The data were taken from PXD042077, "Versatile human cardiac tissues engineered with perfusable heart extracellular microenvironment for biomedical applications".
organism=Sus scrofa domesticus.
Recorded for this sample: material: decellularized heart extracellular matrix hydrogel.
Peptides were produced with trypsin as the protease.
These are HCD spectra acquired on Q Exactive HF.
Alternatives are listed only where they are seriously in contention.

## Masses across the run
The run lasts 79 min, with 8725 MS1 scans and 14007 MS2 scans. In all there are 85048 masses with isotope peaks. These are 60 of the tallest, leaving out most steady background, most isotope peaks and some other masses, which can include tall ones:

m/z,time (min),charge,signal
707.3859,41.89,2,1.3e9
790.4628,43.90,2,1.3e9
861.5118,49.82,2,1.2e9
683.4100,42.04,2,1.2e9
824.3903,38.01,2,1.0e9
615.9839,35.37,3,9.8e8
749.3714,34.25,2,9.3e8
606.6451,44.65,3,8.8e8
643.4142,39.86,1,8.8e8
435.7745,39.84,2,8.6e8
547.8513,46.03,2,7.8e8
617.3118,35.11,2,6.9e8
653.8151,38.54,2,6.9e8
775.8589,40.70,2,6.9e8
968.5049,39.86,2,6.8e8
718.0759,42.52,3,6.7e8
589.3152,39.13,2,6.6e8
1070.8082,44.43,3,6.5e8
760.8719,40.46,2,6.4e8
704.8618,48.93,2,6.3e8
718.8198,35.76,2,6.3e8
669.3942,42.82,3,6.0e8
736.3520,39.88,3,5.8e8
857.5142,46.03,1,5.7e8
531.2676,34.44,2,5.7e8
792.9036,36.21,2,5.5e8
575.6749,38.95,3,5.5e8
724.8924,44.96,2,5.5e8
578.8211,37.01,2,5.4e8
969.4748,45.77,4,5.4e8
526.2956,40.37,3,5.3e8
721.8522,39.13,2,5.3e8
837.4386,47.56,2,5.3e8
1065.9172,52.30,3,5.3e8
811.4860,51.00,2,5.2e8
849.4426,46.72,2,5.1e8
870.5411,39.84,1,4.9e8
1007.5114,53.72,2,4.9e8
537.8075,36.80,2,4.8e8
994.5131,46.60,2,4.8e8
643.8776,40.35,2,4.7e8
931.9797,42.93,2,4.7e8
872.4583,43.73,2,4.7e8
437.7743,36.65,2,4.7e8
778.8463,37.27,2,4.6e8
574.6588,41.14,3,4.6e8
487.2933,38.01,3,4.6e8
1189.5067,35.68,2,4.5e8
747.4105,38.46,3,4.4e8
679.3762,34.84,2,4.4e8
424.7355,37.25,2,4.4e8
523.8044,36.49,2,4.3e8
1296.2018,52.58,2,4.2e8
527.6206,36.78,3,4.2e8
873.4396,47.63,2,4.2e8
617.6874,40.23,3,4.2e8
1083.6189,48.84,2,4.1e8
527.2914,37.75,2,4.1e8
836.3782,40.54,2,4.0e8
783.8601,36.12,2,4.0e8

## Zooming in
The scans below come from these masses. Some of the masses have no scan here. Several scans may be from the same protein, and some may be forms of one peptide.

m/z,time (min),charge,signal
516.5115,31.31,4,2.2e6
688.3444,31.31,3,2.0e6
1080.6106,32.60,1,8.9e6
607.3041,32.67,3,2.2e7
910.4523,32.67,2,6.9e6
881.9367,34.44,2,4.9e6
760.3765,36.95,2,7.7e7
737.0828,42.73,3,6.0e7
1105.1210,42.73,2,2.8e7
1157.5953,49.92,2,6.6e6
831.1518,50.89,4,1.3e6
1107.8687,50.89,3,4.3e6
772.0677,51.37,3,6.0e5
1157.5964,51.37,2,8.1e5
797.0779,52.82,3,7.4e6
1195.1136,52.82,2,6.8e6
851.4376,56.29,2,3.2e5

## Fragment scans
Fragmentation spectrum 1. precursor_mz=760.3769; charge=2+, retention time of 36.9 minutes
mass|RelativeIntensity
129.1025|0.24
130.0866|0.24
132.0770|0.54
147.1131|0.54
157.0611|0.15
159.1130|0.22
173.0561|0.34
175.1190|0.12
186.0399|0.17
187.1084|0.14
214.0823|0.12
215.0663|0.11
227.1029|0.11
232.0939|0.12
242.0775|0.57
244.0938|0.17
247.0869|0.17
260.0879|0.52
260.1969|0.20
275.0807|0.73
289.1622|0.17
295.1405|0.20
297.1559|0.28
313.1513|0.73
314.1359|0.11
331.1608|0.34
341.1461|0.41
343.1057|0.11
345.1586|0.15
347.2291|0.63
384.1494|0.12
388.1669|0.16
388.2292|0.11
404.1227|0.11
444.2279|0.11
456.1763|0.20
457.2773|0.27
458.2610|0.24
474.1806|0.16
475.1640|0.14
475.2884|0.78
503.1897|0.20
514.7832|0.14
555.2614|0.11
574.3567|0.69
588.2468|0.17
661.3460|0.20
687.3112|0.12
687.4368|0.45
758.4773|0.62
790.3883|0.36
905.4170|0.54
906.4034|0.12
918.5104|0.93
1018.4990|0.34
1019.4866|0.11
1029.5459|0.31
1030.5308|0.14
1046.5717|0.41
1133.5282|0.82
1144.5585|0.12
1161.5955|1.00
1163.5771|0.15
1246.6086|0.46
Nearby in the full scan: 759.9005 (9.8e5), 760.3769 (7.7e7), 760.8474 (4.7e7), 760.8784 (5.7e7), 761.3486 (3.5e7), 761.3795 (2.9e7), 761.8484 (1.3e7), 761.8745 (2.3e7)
Assignments:
* 147.1131 = y(1) +K
* 260.1969 = y(2) +I
* 347.2291 = y(3) +S
* 475.2884 = y(4) +Q
* 574.3567 = y(5) +V
* 687.4368 = y(6) +L
* 758.4773 = y(7) +A
* 918.5104 = y(8) +C(cam)
* 1046.5717 = y(9) +Q
* 1161.5955 = y(10) +D
* 173.0561 = b(2) +GD
* 260.0879 = b(3) +S
* 474.1806 = b(5) +VD
* 129.1025 = y(1)-H2O
* 130.0866 = y(1)-NH3
* 457.2773 = y(4)-H2O
* 458.2610 = y(4)-NH3
* 1029.5459 = y(9)-NH3
* 514.7832 = y(9)-H2O 2+
* 1144.5585 = y(10)-NH3
* 242.0775 = b(3)-H2O
* 341.1461 = b(4)-H2O
* 456.1763 = b(5)-H2O
* 232.0939 = a(3)
* 159.1130 = internal-SV-CO
* 187.1084 = internal-SV
* 244.0938 = internal-DQ
* 345.1586 = internal-C(cam)AL
* 404.1227 = internal-DQC(cam)
* 444.2279 = internal-C(cam)ALV
* 475.1640 = internal-DQC(cam)A
Possible sequences:
#1 GDSVDQC(cam)ALVQSIK [0.99]
Probably co-isolated: NC(cam)IDIDEC(cam)LVNR [z=2] - y(1) 175.1190, b(2) 275.0807, y(2) 289.1622, b(3) 388.1669, y(3) 388.2292, b(4) 503.1897, y(5) 661.3460, y(6) 790.3883, y(7) 905.4170, y(8) 1018.4990, y(9) 1133.5282, y(10) 1246.6086

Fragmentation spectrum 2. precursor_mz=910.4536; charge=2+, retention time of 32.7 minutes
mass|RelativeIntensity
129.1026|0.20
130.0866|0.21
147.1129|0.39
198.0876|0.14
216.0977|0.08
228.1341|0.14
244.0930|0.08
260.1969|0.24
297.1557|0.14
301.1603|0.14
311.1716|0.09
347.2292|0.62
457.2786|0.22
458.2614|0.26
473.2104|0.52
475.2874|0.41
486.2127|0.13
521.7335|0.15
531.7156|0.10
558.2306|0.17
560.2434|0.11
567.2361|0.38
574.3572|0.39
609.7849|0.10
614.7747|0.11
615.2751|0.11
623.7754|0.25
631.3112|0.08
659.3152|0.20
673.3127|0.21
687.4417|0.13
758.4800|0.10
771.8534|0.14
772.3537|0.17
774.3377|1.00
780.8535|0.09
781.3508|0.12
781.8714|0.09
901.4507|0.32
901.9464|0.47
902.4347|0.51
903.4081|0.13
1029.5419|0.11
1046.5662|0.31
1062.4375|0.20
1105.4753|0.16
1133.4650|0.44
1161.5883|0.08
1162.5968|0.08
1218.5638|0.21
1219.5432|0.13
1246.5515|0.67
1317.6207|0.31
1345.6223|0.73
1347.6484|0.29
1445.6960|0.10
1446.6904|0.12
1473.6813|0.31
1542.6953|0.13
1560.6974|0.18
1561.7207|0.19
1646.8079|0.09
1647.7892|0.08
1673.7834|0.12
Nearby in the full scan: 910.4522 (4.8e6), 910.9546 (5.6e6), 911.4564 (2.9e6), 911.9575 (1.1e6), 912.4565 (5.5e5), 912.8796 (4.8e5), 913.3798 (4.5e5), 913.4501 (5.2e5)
Relative to scan 1, this peptide measures about 300.15 Da heavier. The peaks in common include that scan's y(2), y(3), y(4), y(5), y(6), y(7), y(9) and y(10). Moved by the same mass: that scan's b(2) to 473.2104 (b(5) here), b(3) to 560.2434 (b(6) here), b(5) to 774.3377 (b(8) here).
Assignments:
* 147.1129 = y(1) +K
* 260.1969 = y(2) +I
* 347.2292 = y(3) +S
* 475.2874 = y(4) +Q
* 574.3572 = y(5) +V
* 687.4417 = y(6) +L
* 758.4800 = y(7) +A
* 1046.5662 = y(9) +QC(cam)
* 1161.5883 = y(10) +D
* 301.1603 = b(3) +GSR
* 473.2104 = b(5) +GD
* 560.2434 = b(6) +S
* 659.3152 = b(7) +V
* 774.3377 = b(8) +D
* 1062.4375 = b(10) +QC(cam)
* 531.7156 = b(10) 2+
* 1133.4650 = b(11) +A
* 567.2361 = b(11) 2+
* 1246.5515 = b(12) +L
* 623.7754 = b(12) 2+
* 1345.6223 = b(13) +V
* 673.3127 = b(13) 2+
* 1473.6813 = b(14) +Q
* 1560.6974 = b(15) +S
* 780.8535 = b(15) 2+
* 1673.7834 = b(16) +I
* 129.1026 = y(1)-H2O
* 130.0866 = y(1)-NH3
* 457.2786 = y(4)-H2O
* 458.2614 = y(4)-NH3
* 1029.5419 = y(9)-NH3
* 1445.6960 = y(13)-NH3
* 558.2306 = b(11)-H2O 2+
* 614.7747 = b(12)-H2O 2+
* 1542.6953 = b(15)-H2O
* 771.8534 = b(15)-H2O 2+
* 772.3537 = b(15)-NH3 2+
* 1105.4753 = a(11)
* 1317.6207 = a(13)
* 901.4507 = parent-H2O 2+
* 901.9464 = parent-NH3 2+
* 198.0876 = internal-QS-H2O
* 216.0977 = internal-QS
* 228.1341 = internal-VQ
* 244.0930 = internal-DQ
* 615.2751 = b(12)-H2O 2+ isotope
* 781.3508 = b(15) 2+ isotope
* 1162.5968 = y(10) isotope
* 1446.6904 = y(13)-NH3 isotope
Possible sequences:
#1 GSRGDSVDQC(cam)ALVQSIK [0.99]

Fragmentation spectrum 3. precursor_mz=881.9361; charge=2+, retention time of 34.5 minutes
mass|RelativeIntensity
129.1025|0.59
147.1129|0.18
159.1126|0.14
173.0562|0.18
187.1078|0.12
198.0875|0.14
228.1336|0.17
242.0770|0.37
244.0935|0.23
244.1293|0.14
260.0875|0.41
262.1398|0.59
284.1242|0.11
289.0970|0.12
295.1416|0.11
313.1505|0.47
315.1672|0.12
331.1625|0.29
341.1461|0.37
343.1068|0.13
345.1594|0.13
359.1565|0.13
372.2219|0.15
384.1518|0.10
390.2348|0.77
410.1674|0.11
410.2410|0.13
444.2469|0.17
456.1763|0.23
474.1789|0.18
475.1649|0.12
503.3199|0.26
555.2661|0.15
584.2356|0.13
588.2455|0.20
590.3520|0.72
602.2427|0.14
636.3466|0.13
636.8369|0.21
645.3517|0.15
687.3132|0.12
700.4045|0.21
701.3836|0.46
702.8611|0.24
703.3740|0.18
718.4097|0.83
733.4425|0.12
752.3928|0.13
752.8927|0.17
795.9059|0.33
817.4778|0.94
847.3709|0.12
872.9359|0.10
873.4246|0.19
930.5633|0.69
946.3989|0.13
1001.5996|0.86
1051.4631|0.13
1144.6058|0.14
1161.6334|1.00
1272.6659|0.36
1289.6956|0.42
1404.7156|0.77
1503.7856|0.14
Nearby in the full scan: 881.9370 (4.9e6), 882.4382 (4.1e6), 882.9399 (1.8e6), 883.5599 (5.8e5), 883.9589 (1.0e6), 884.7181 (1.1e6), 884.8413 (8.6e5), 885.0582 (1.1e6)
Compared with scan 1, the neutral mass is about 243.12 Da heavier. Shared peaks include that scan's b(2), b(3), b(5) and y(1). Moved by the same mass: scan 1's y(2) to 503.3199 (y(4) here), y(3) to 590.3520 (y(5) here), y(4) to 718.4097 (y(6) here), y(5) to 817.4778 (y(7) here), y(6) to 930.5633 (y(8) here).
Assignments:
* 147.1129 = y(1) +K
* 262.1398 = y(2) +D
* 390.2348 = y(3) +K
* 503.3199 = y(4) +I
* 590.3520 = y(5) +S
* 718.4097 = y(6) +Q
* 817.4778 = y(7) +V
* 930.5633 = y(8) +L
* 1001.5996 = y(9) +A
* 1161.6334 = y(10) +C(cam)
* 1289.6956 = y(11) +Q
* 645.3517 = y(11) 2+
* 1404.7156 = y(12) +D
* 702.8611 = y(12) 2+
* 1503.7856 = y(13) +V
* 752.3928 = y(13) 2+
* 795.9059 = y(14) 2+ +S
* 173.0562 = b(2) +GD
* 260.0875 = b(3) +S
* 359.1565 = b(4) +V
* 474.1789 = b(5) +D
* 602.2427 = b(6) +Q
* 946.3989 = b(9) +C(cam)AL
* 129.1025 = y(1)-H2O
* 244.1293 = y(2)-H2O
* 372.2219 = y(3)-H2O
* 700.4045 = y(6)-H2O
* 701.3836 = y(6)-NH3
* 1144.6058 = y(10)-NH3
* 1272.6659 = y(11)-NH3
* 636.3466 = y(11)-H2O 2+
* 636.8369 = y(11)-NH3 2+
* 242.0770 = b(3)-H2O
* 341.1461 = b(4)-H2O
* 456.1763 = b(5)-H2O
* 584.2356 = b(6)-H2O
* 331.1625 = a(4)
* 872.9359 = parent-H2O 2+
* 873.4246 = parent-NH3 2+
* 159.1126 = internal-SV-CO
* 187.1078 = internal-SV
* 228.1336 = internal-VQ
* 244.0935 = internal-DQ
* 289.0970 = internal-QC(cam)
* 315.1672 = internal-VQS
* 345.1594 = internal-C(cam)AL
* 444.2469 = internal-SIKD
* 752.8927 = y(13) 2+ isotope
Possible sequences:
#1 GDSVDQC(cam)ALVQSIKDK [0.99]

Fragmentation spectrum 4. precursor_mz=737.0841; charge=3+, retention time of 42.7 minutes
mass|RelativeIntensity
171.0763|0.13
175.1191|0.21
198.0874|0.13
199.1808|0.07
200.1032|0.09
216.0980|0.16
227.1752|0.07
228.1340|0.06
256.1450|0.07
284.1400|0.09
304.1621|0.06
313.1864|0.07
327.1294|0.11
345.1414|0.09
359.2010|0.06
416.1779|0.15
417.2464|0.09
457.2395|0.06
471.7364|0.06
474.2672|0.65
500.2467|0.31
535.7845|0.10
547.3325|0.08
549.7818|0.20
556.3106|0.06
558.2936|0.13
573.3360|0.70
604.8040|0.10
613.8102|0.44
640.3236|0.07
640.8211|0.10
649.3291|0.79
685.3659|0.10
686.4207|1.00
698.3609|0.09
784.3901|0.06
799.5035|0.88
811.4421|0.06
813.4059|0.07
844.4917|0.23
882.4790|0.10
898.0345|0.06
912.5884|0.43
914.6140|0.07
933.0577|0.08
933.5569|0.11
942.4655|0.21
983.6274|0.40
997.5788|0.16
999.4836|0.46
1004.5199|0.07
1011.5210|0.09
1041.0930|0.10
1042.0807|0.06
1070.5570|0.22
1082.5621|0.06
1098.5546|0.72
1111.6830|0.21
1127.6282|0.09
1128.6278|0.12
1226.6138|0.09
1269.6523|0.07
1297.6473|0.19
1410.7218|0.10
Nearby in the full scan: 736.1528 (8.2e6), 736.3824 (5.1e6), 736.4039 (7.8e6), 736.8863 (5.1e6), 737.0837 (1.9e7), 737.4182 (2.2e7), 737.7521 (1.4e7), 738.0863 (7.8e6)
Assignments:
* 175.1191 = y(1) +R
* 304.1621 = y(2) +E
* 417.2464 = y(3) +L
* 474.2672 = y(4) +G
* 573.3360 = y(5) +V
* 686.4207 = y(6) +L
* 799.5035 = y(7) +I
* 912.5884 = y(8) +L
* 983.6274 = y(9) +A
* 1111.6830 = y(10) +Q
* 933.0577 = y(17) 2+
* 997.5788 = y(18) 2+ +E
* 1041.0930 = y(19) 2+ +S
* 216.0980 = b(2) +(cam)-AS
* 345.1414 = b(3) +E
* 416.1779 = b(4) +A
* 685.3659 = b(6) +LR
* 942.4655 = b(8) +QE
* 471.7364 = b(8) 2+
* 999.4836 = b(9) +G
* 500.2467 = b(9) 2+
* 1098.5546 = b(10) +V
* 549.7818 = b(10) 2+
* 1226.6138 = b(11) +Q
* 613.8102 = b(11) 2+
* 1297.6473 = b(12) +A
* 649.3291 = b(12) 2+
* 457.2395 = y(4)-NH3
* 556.3106 = y(5)-NH3
* 198.0874 = b(2)-H2O
* 327.1294 = b(3)-H2O
* 604.8040 = b(11)-H2O 2+
* 640.3236 = b(12)-H2O 2+
* 640.8211 = b(12)-NH3 2+
* 1070.5570 = a(10)
* 1269.6523 = a(12)
* 199.1808 = internal-LI-CO
* 200.1032 = internal-QA
* 227.1752 = internal-LI
* 228.1340 = internal-VQ
* 313.1864 = internal-QAL
* 933.5569 = y(17) 2+ isotope
Possible sequences:
#1 (cam)-ASEALRQEGVQALILVGLER [0.85]

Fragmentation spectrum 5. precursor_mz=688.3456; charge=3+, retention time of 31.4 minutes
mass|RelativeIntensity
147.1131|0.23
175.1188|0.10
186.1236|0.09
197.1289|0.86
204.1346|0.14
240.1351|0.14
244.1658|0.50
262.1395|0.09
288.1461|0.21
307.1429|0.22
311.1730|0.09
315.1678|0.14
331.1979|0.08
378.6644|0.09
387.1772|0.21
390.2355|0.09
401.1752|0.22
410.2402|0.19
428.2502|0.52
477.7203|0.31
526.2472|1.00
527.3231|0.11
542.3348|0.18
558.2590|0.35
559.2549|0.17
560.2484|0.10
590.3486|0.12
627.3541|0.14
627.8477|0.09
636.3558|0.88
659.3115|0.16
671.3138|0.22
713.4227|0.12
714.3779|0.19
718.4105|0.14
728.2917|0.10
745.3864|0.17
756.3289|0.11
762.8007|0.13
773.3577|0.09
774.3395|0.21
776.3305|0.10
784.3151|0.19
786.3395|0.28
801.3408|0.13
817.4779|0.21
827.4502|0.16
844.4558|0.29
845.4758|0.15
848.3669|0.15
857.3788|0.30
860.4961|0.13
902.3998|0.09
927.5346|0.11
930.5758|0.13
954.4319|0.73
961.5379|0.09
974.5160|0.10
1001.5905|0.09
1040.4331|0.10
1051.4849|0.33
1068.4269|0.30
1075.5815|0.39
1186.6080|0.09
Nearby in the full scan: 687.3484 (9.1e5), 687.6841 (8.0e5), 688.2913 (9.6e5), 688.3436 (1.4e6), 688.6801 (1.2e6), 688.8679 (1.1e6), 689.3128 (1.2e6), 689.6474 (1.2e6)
Compared with scan 2, the neutral mass is about 243.12 Da heavier. The peaks in common include scan 2's b(6), b(7), b(8) and y(1). Shifted by that mass: scan 2's y(3) to 590.3486 (y(5) here), y(4) to 718.4105 (y(6) here), y(5) to 817.4779 (y(7) here), y(7) to 1001.5905 (y(9) here).
Assignments:
* 147.1131 = y(1) +K
* 262.1395 = y(2) +D
* 390.2355 = y(3) +K
* 590.3486 = y(5) +SI
* 718.4105 = y(6) +Q
* 817.4779 = y(7) +V
* 1001.5905 = y(9) +AL
* 560.2484 = b(6)
* 659.3115 = b(7) +V
* 774.3395 = b(8) +D
* 902.3998 = b(9) +Q
* 756.3289 = b(8)-H2O
* 378.6644 = b(8)-H2O 2+
Possible sequences:
#1 GSRGDSVDQC(cam)ALVQSIKDK [0.90]

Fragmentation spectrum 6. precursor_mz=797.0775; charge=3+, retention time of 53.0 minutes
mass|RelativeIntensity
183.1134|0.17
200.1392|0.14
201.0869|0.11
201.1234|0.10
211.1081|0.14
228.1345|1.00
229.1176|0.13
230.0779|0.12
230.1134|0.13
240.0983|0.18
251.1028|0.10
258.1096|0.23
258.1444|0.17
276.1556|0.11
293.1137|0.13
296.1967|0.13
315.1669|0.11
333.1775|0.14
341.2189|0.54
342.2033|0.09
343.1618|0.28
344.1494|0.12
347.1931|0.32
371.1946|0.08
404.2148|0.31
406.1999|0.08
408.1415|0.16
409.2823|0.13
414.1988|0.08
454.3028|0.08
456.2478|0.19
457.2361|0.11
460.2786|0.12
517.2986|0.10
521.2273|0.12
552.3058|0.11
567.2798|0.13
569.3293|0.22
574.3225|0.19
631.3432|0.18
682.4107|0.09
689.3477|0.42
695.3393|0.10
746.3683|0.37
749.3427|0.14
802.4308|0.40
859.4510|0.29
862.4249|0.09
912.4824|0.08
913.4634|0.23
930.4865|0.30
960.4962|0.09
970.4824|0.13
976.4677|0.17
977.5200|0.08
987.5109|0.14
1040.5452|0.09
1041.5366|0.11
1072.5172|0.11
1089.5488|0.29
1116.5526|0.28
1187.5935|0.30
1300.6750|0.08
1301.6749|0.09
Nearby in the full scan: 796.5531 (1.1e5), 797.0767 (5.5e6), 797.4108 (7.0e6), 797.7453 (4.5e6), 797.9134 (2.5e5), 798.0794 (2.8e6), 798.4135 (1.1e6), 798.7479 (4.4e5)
Assignments:
* 276.1556 = y(2) +EK
* 347.1931 = y(3) +A
* 460.2786 = y(4) +I
* 574.3225 = y(5) +N
* 689.3477 = y(6) +D
* 802.4308 = y(7) +L
* 930.4865 = y(8) +Q
* 1116.5526 = y(9) +E(cam)
* 1187.5935 = y(10) +A
* 1300.6750 = y(11) +L
* 228.1345 = b(2) +LN
* 341.2189 = b(3) +L
* 454.3028 = b(4) +L
* 569.3293 = b(5) +D
* 682.4107 = b(6) +L
* 960.4962 = b(8) +DY
* 1089.5488 = b(9) +E
* 258.1444 = y(2)-H2O
* 912.4824 = y(8)-H2O
* 913.4634 = y(8)-NH3
* 457.2361 = y(8)-NH3 2+
* 211.1081 = b(2)-NH3
* 552.3058 = b(5)-NH3
* 1072.5172 = b(9)-NH3
* 200.1392 = a(2)
* 201.0869 = internal-AE
* 201.1234 = internal-LD-CO
* 229.1176 = internal-LD
* 230.0779 = internal-DN
* 230.1134 = internal-AE(cam)-CO
* 240.0983 = internal-AE(cam)-H2O
* 258.1096 = internal-AE(cam)
* 293.1137 = internal-YE
* 342.2033 = internal-LLD
* 343.1618 = internal-LDN
* 371.1946 = internal-LAE(cam)
* 406.1999 = internal-YEL
* 408.1415 = internal-DYE
* 414.1988 = internal-DNIA
* 456.2478 = internal-NLLD
* 521.2273 = internal-LDYE
* 1301.6749 = y(11) isotope
Possible sequences:
#1 LNLLDLDYELAE(cam)QLDNIAEK [0.50]
#2 LNLLDLDYELAEQLDNIAE(cam)K [0.15]
Localization is not certain.

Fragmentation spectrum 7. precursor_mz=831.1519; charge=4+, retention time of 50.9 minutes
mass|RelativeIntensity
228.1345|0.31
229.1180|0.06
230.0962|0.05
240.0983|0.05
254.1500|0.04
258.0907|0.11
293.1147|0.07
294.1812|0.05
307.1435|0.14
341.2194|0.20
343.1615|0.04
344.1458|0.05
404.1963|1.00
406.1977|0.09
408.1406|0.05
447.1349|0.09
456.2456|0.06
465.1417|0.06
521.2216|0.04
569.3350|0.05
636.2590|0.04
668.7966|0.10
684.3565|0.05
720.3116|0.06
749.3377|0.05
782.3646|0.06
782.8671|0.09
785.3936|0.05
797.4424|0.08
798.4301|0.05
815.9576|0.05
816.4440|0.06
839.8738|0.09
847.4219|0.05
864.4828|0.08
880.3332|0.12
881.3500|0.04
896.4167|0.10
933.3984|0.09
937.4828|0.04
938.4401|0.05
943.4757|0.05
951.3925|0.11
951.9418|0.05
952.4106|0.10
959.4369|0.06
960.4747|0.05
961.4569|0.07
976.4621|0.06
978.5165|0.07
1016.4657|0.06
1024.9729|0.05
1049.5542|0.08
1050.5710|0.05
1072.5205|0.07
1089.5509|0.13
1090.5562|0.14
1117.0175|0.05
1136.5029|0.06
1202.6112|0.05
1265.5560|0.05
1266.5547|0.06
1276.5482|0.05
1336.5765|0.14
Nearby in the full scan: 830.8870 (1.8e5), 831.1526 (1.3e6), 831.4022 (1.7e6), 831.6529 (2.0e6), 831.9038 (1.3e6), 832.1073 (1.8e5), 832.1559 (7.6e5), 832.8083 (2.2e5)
Assignments:
* 307.1435 = y(2) +C(cam)K
* 404.1963 = y(3) +P
* 720.3116 = y(6) +C(cam)GV
* 880.3332 = y(7) +C(cam)
* 951.3925 = y(8) +A
* 1136.5029 = y(9) +K(cam)
* 1265.5560 = y(10) +E
* 1336.5765 = y(11) +A
* 668.7966 = y(11) 2+
* 782.3646 = y(13) 2+ +NI
* 839.8738 = y(14) 2+ +D
* 896.4167 = y(15) 2+ +L
* 1024.9729 = y(17) 2+ +EQ
* 1117.0175 = y(19) 2+ +LA
* 228.1345 = b(2) +LN
* 341.2194 = b(3) +L
* 569.3350 = b(5) +LD
* 797.4424 = b(7) +LD
* 1089.5509 = b(9) +YE
* 1202.6112 = b(10) +L
* 951.9418 = y(16)-NH3 2+
* 1016.4657 = y(17)-NH3 2+
* 943.4757 = b(8)-NH3
* 1072.5205 = b(9)-NH3
* 229.1180 = internal-LD
* 230.0962 = internal-PC(cam)-CO
* 254.1500 = internal-GVP
* 258.0907 = internal-PC(cam)
* 293.1147 = internal-YE
* 343.1615 = internal-LDN
* 344.1458 = internal-DLD
* 406.1977 = internal-YEL
* 408.1406 = internal-DYE
* 456.2456 = internal-NLLD
* 521.2216 = internal-LDYE
* 782.8671 = y(13) 2+ isotope
* 1090.5562 = b(9) isotope
* 1266.5547 = y(10) isotope
Possible sequences:
#1 LNLLDLDYELAEQLDNIAEK(cam)AC(cam)C(cam)GVPC(cam)K [0.85]

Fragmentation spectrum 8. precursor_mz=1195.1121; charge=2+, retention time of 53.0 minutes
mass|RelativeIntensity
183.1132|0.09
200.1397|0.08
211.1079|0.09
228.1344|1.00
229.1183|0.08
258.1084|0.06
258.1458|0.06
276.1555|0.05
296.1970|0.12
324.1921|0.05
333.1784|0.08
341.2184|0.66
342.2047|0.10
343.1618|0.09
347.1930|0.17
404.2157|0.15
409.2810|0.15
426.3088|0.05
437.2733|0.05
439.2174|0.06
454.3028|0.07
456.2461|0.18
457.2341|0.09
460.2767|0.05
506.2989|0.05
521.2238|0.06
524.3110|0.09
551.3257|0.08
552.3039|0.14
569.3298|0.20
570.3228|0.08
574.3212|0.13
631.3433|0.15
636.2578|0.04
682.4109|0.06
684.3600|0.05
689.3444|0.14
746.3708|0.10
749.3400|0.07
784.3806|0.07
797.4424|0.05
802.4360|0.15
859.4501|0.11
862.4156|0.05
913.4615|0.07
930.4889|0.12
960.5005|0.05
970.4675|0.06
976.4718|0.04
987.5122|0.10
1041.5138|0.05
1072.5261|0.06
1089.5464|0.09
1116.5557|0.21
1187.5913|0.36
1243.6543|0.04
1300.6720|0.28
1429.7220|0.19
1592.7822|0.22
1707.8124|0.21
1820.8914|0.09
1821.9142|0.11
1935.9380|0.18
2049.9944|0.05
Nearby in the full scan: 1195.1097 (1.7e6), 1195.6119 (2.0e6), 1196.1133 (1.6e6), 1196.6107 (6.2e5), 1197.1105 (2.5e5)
Against scan 7, this peptide measures about 932.37 Da lighter. Shared peaks include scan 7's b(2), b(3), b(5), b(7) and b(9).
Assignments:
* 276.1555 = y(2) +EK
* 347.1930 = y(3) +A
* 460.2767 = y(4) +I
* 574.3212 = y(5) +N
* 689.3444 = y(6) +D
* 802.4360 = y(7) +L
* 930.4889 = y(8) +Q
* 1116.5557 = y(9) +E(cam)
* 1187.5913 = y(10) +A
* 1300.6720 = y(11) +L
* 1429.7220 = y(12) +E
* 1592.7822 = y(13) +Y
* 1707.8124 = y(14) +D
* 1820.8914 = y(15) +L
* 228.1344 = b(2) +LN
* 341.2184 = b(3) +L
* 454.3028 = b(4) +L
* 569.3298 = b(5) +D
* 682.4109 = b(6) +L
* 797.4424 = b(7) +D
* 960.5005 = b(8) +Y
* 1089.5464 = b(9) +E
* 258.1458 = y(2)-H2O
* 913.4615 = y(8)-NH3
* 211.1079 = b(2)-NH3
* 324.1921 = b(3)-NH3
* 437.2733 = b(4)-NH3
* 552.3039 = b(5)-NH3
* 1072.5261 = b(9)-NH3
* 200.1397 = a(2)
* 426.3088 = a(4)
* 229.1183 = internal-LD
* 258.1084 = internal-AE(cam)
* 342.2047 = internal-LLD
* 343.1618 = internal-LDN
* 456.2461 = internal-NLLD
* 521.2238 = internal-LDYE
Possible sequences:
#1 LNLLDLDYELAE(cam)QLDNIAEK [0.75]

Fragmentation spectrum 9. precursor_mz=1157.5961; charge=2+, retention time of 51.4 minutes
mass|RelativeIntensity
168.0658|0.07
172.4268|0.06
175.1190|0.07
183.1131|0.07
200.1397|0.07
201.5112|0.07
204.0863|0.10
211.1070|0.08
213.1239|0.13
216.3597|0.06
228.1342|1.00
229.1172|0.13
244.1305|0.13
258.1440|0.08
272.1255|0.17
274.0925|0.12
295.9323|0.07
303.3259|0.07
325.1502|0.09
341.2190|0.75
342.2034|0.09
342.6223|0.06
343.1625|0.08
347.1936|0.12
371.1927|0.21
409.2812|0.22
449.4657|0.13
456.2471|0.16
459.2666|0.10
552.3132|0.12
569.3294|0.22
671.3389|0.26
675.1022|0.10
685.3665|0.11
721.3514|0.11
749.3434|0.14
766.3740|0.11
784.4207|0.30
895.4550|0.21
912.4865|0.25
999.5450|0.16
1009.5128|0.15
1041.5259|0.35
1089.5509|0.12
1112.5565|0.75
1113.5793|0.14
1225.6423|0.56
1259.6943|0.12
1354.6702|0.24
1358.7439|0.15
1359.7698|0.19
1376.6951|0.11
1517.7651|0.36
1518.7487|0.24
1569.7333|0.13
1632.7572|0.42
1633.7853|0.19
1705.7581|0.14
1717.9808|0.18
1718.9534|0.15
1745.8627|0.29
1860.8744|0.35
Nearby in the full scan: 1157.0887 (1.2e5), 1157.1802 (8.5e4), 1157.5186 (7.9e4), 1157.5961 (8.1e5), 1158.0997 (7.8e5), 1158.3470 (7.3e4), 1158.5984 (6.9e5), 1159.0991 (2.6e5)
Relative to scan 7, the neutral mass is about 1007.40 Da lighter. The peaks in common include that scan's b(2), b(3), b(5) and b(9).
Assignments:
* 347.1936 = y(3) +AEK
* 671.3389 = y(6) +D(-h2o)NI
* 784.4207 = y(7) +L
* 912.4865 = y(8) +Q
* 1041.5259 = y(9) +E
* 1112.5565 = y(10) +A
* 1225.6423 = y(11) +L
* 1354.6702 = y(12) +E
* 1517.7651 = y(13) +Y
* 1632.7572 = y(14) +D
* 1745.8627 = y(15) +L
* 1860.8744 = y(16) +D
* 228.1342 = b(2) +LN
* 341.2190 = b(3) +L
* 569.3294 = b(5) +LD
* 1089.5509 = b(9)
* 258.1440 = y(2)-H2O
* 895.4550 = y(8)-NH3
* 211.1070 = b(2)-NH3
* 552.3132 = b(5)-NH3
* 200.1397 = a(2)
* 229.1172 = internal-LD
* 325.1502 = internal-LD(-h2o)N
* 342.2034 = internal-LLD
* 371.1927 = internal-EQL
* 456.2471 = internal-NLLD
Possible sequences:
#1 LNLLDLDYELAEQLD(-h2o)NIAEK [0.85]

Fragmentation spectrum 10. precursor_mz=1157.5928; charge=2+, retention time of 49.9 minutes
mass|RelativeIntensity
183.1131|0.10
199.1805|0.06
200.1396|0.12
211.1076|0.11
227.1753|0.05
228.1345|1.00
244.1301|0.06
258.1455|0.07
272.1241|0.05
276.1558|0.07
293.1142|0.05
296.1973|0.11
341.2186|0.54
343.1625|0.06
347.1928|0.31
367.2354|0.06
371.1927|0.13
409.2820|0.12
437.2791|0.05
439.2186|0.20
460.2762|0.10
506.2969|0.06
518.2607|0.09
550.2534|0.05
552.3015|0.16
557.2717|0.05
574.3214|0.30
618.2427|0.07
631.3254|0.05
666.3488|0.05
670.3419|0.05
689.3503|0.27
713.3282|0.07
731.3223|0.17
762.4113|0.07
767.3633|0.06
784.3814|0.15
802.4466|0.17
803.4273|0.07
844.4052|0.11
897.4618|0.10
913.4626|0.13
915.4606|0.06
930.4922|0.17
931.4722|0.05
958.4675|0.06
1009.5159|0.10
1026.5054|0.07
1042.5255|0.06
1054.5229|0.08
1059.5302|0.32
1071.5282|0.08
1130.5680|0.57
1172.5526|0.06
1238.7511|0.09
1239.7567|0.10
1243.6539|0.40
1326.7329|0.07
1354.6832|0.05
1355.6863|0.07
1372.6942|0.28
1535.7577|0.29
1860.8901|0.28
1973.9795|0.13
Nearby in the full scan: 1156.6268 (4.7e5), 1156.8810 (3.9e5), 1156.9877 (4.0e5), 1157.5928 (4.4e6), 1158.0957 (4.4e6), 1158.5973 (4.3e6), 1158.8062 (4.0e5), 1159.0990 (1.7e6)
Same precursor as scan 9. A modification may sit on another residue here, which would move the fragments between the two sites. Recurring here: scan 9's b(2), b(3), y(3) and y(16).
Assignments:
* 276.1558 = y(2) +EK
* 347.1928 = y(3) +A
* 460.2762 = y(4) +I
* 574.3214 = y(5) +N
* 689.3503 = y(6) +D
* 930.4922 = y(8) +QL
* 1059.5302 = y(9) +E
* 1130.5680 = y(10) +A
* 1243.6539 = y(11) +L
* 1372.6942 = y(12) +E
* 1535.7577 = y(13) +Y
* 1860.8901 = y(16) +DLD(-h2o)
* 1973.9795 = y(17) +L
* 228.1345 = b(2) +LN
* 341.2186 = b(3) +L
* 1071.5282 = b(9)
* 258.1455 = y(2)-H2O
* 913.4626 = y(8)-NH3
* 557.2717 = y(10)-NH3 2+
* 1354.6832 = y(12)-H2O
* 211.1076 = b(2)-NH3
* 437.2791 = b(4)-NH3
* 552.3015 = b(5)-NH3
* 762.4113 = b(7)-NH3
* 200.1396 = a(2)
* 199.1805 = internal-LL-CO
* 227.1753 = internal-LL
* 293.1142 = internal-YE
* 343.1625 = internal-LDN
* 371.1927 = internal-EQL
* 439.2186 = internal-LDLD(-h2o)
* 1355.6863 = y(12)-H2O isotope
Possible sequences:
#1 LNLLDLD(-h2o)YELAEQLDNIAEK [0.75]
#2 LNLLD(-h2o)LDYELAEQLDNIAEK [0.10]
Localization is not certain.

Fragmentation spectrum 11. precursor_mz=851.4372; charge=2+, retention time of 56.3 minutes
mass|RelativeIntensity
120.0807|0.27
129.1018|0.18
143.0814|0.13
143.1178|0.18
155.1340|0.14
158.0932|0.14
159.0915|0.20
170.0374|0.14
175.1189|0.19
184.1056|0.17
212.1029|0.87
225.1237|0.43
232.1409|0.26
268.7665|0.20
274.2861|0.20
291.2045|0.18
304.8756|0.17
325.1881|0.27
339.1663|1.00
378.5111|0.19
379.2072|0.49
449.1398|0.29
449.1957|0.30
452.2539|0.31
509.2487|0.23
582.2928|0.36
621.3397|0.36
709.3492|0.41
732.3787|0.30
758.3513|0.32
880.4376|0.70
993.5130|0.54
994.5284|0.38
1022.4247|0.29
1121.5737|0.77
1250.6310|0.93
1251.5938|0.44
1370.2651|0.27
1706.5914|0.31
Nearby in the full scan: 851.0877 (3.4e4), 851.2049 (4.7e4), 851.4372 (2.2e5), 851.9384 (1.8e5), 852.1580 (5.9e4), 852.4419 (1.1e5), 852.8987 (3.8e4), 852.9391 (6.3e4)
Assignments:
* 175.1189 = y(1) +R
* 232.1409 = y(2) +G
* 379.2072 = y(3) +F
* 621.3397 = y(5) +LE
* 880.4376 = y(7) +MQ
* 993.5130 = y(8) +L
* 1121.5737 = y(9) +Q
* 1250.6310 = y(10) +E
* 225.1237 = b(2) +(fo)-VP
* 339.1663 = b(3) +N
* 452.2539 = b(4) +L
* 709.3492 = b(6) +EQ
* 158.0932 = y(1)-NH3
* 732.3787 = y(6)-NH3
* 212.1029 = internal-PN
* 325.1881 = internal-PNL
* 582.2928 = internal-PNLEQ
* 120.0807 = imm. F
Possible sequences:
#1 (fo)-VPNLEQLMQLEFGR [0.85]

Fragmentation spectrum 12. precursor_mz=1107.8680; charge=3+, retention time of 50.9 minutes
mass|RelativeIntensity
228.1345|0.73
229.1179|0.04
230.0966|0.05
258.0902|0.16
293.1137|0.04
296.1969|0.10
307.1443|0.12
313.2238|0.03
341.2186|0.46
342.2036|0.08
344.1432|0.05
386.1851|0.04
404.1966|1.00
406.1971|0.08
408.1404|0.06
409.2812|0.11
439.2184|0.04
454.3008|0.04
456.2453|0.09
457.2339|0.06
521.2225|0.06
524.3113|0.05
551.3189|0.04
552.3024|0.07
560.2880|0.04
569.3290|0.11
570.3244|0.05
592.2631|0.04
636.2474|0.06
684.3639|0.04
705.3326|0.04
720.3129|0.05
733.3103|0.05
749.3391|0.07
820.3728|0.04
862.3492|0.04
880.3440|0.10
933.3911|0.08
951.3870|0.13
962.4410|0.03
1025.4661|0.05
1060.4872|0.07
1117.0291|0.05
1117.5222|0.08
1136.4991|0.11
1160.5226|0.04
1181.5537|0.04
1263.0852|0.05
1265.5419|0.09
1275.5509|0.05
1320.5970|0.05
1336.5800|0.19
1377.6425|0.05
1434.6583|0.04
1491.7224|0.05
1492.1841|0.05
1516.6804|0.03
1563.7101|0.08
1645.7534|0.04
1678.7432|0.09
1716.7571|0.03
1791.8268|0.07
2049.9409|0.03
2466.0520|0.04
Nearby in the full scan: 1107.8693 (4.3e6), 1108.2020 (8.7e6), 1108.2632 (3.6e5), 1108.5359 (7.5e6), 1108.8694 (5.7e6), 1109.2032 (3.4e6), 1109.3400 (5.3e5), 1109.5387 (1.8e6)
The same neutral mass as scan 7, at another charge and at about the same time. Recurring here: that scan's y(3), y(6), y(7), y(8), y(9), y(10), y(11) and y(19) 2+.
Assignments:
* 307.1443 = y(2) +C(cam)K
* 404.1966 = y(3) +P
* 560.2880 = y(5) +GV
* 720.3129 = y(6) +C(cam)
* 880.3440 = y(7) +C(cam)
* 951.3870 = y(8) +A
* 1136.4991 = y(9) +K(cam)
* 1265.5419 = y(10) +E
* 1336.5800 = y(11) +A
* 1563.7101 = y(13) +NI
* 1678.7432 = y(14) +D
* 1791.8268 = y(15) +L
* 1060.4872 = y(18) 2+ +AEQ
* 1117.0291 = y(19) 2+ +L
* 1181.5537 = y(20) 2+ +E
* 1263.0852 = y(21) 2+ +Y
* 1320.5970 = y(22) 2+ +D
* 1434.6583 = y(24) 2+ +DL
* 228.1345 = b(2) +LN
* 341.2186 = b(3) +L
* 454.3008 = b(4) +L
* 569.3290 = b(5) +D
* 386.1851 = y(3)-H2O
* 551.3189 = b(5)-H2O
* 552.3024 = b(5)-NH3
* 313.2238 = a(3)
* 229.1179 = internal-LD
* 230.0966 = internal-PC(cam)-CO
* 258.0902 = internal-PC(cam)
* 293.1137 = internal-YE
* 342.2036 = internal-LLD
* 344.1432 = internal-DLD
* 406.1971 = internal-YEL
* 408.1404 = internal-DYE
* 456.2453 = internal-NLLD
* 457.2339 = internal-LDLD
* 521.2225 = internal-LDYE
* 1117.5222 = y(19) 2+ isotope
Possible sequences:
#1 LNLLDLDYELAEQLDNIAEK(cam)AC(cam)C(cam)GVPC(cam)K [0.85]

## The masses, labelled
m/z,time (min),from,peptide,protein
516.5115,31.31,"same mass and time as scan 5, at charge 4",GSRGDSVDQC(cam)ALVQSIKDK,COL6A3
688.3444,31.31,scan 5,GSRGDSVDQC(cam)ALVQSIKDK,COL6A3
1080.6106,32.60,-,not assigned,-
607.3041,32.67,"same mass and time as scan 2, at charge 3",GSRGDSVDQC(cam)ALVQSIK,COL6A3
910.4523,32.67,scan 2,GSRGDSVDQC(cam)ALVQSIK,COL6A3
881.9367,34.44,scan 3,GDSVDQC(cam)ALVQSIKDK,COL6A3
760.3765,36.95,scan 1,GDSVDQC(cam)ALVQSIK,COL6A3
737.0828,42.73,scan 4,(cam)-ASEALRQEGVQALILVGLER,COL6A3
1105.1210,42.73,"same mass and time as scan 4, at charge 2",(cam)-ASEALRQEGVQALILVGLER,COL6A3
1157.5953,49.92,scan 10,LNLLDLD(-h2o)YELAEQLDNIAEK (site uncertain),COL6A3
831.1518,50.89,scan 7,LNLLDLDYELAEQLDNIAEK(cam)AC(cam)C(cam)GVPC(cam)K,COL6A3
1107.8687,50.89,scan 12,LNLLDLDYELAEQLDNIAEK(cam)AC(cam)C(cam)GVPC(cam)K,COL6A3
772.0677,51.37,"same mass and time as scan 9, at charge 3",LNLLDLDYELAEQLD(-h2o)NIAEK,COL6A3
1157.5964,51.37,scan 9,LNLLDLDYELAEQLD(-h2o)NIAEK,COL6A3
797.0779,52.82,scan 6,LNLLDLDYELAE(cam)QLDNIAEK (uncertain),"COL6A3, if the peptide is right"
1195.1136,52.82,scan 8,LNLLDLDYELAE(cam)QLDNIAEK (uncertain),"COL6A3, if the peptide is right"
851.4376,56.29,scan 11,(fo)-VPNLEQLMQLEFGR,COL6A3

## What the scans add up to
- Scans 1, 2, 3, 4, 5, 7, 9, 10, 11 and 12: 8 peptides of Collagen alpha-3(VI) chain (COL6A3, A0A8D0XST9). These scans cover residues 1964-1997, 2007-2034 and 2367-2385 of its 3191 residues. Scans 6 and 8 may belong here too.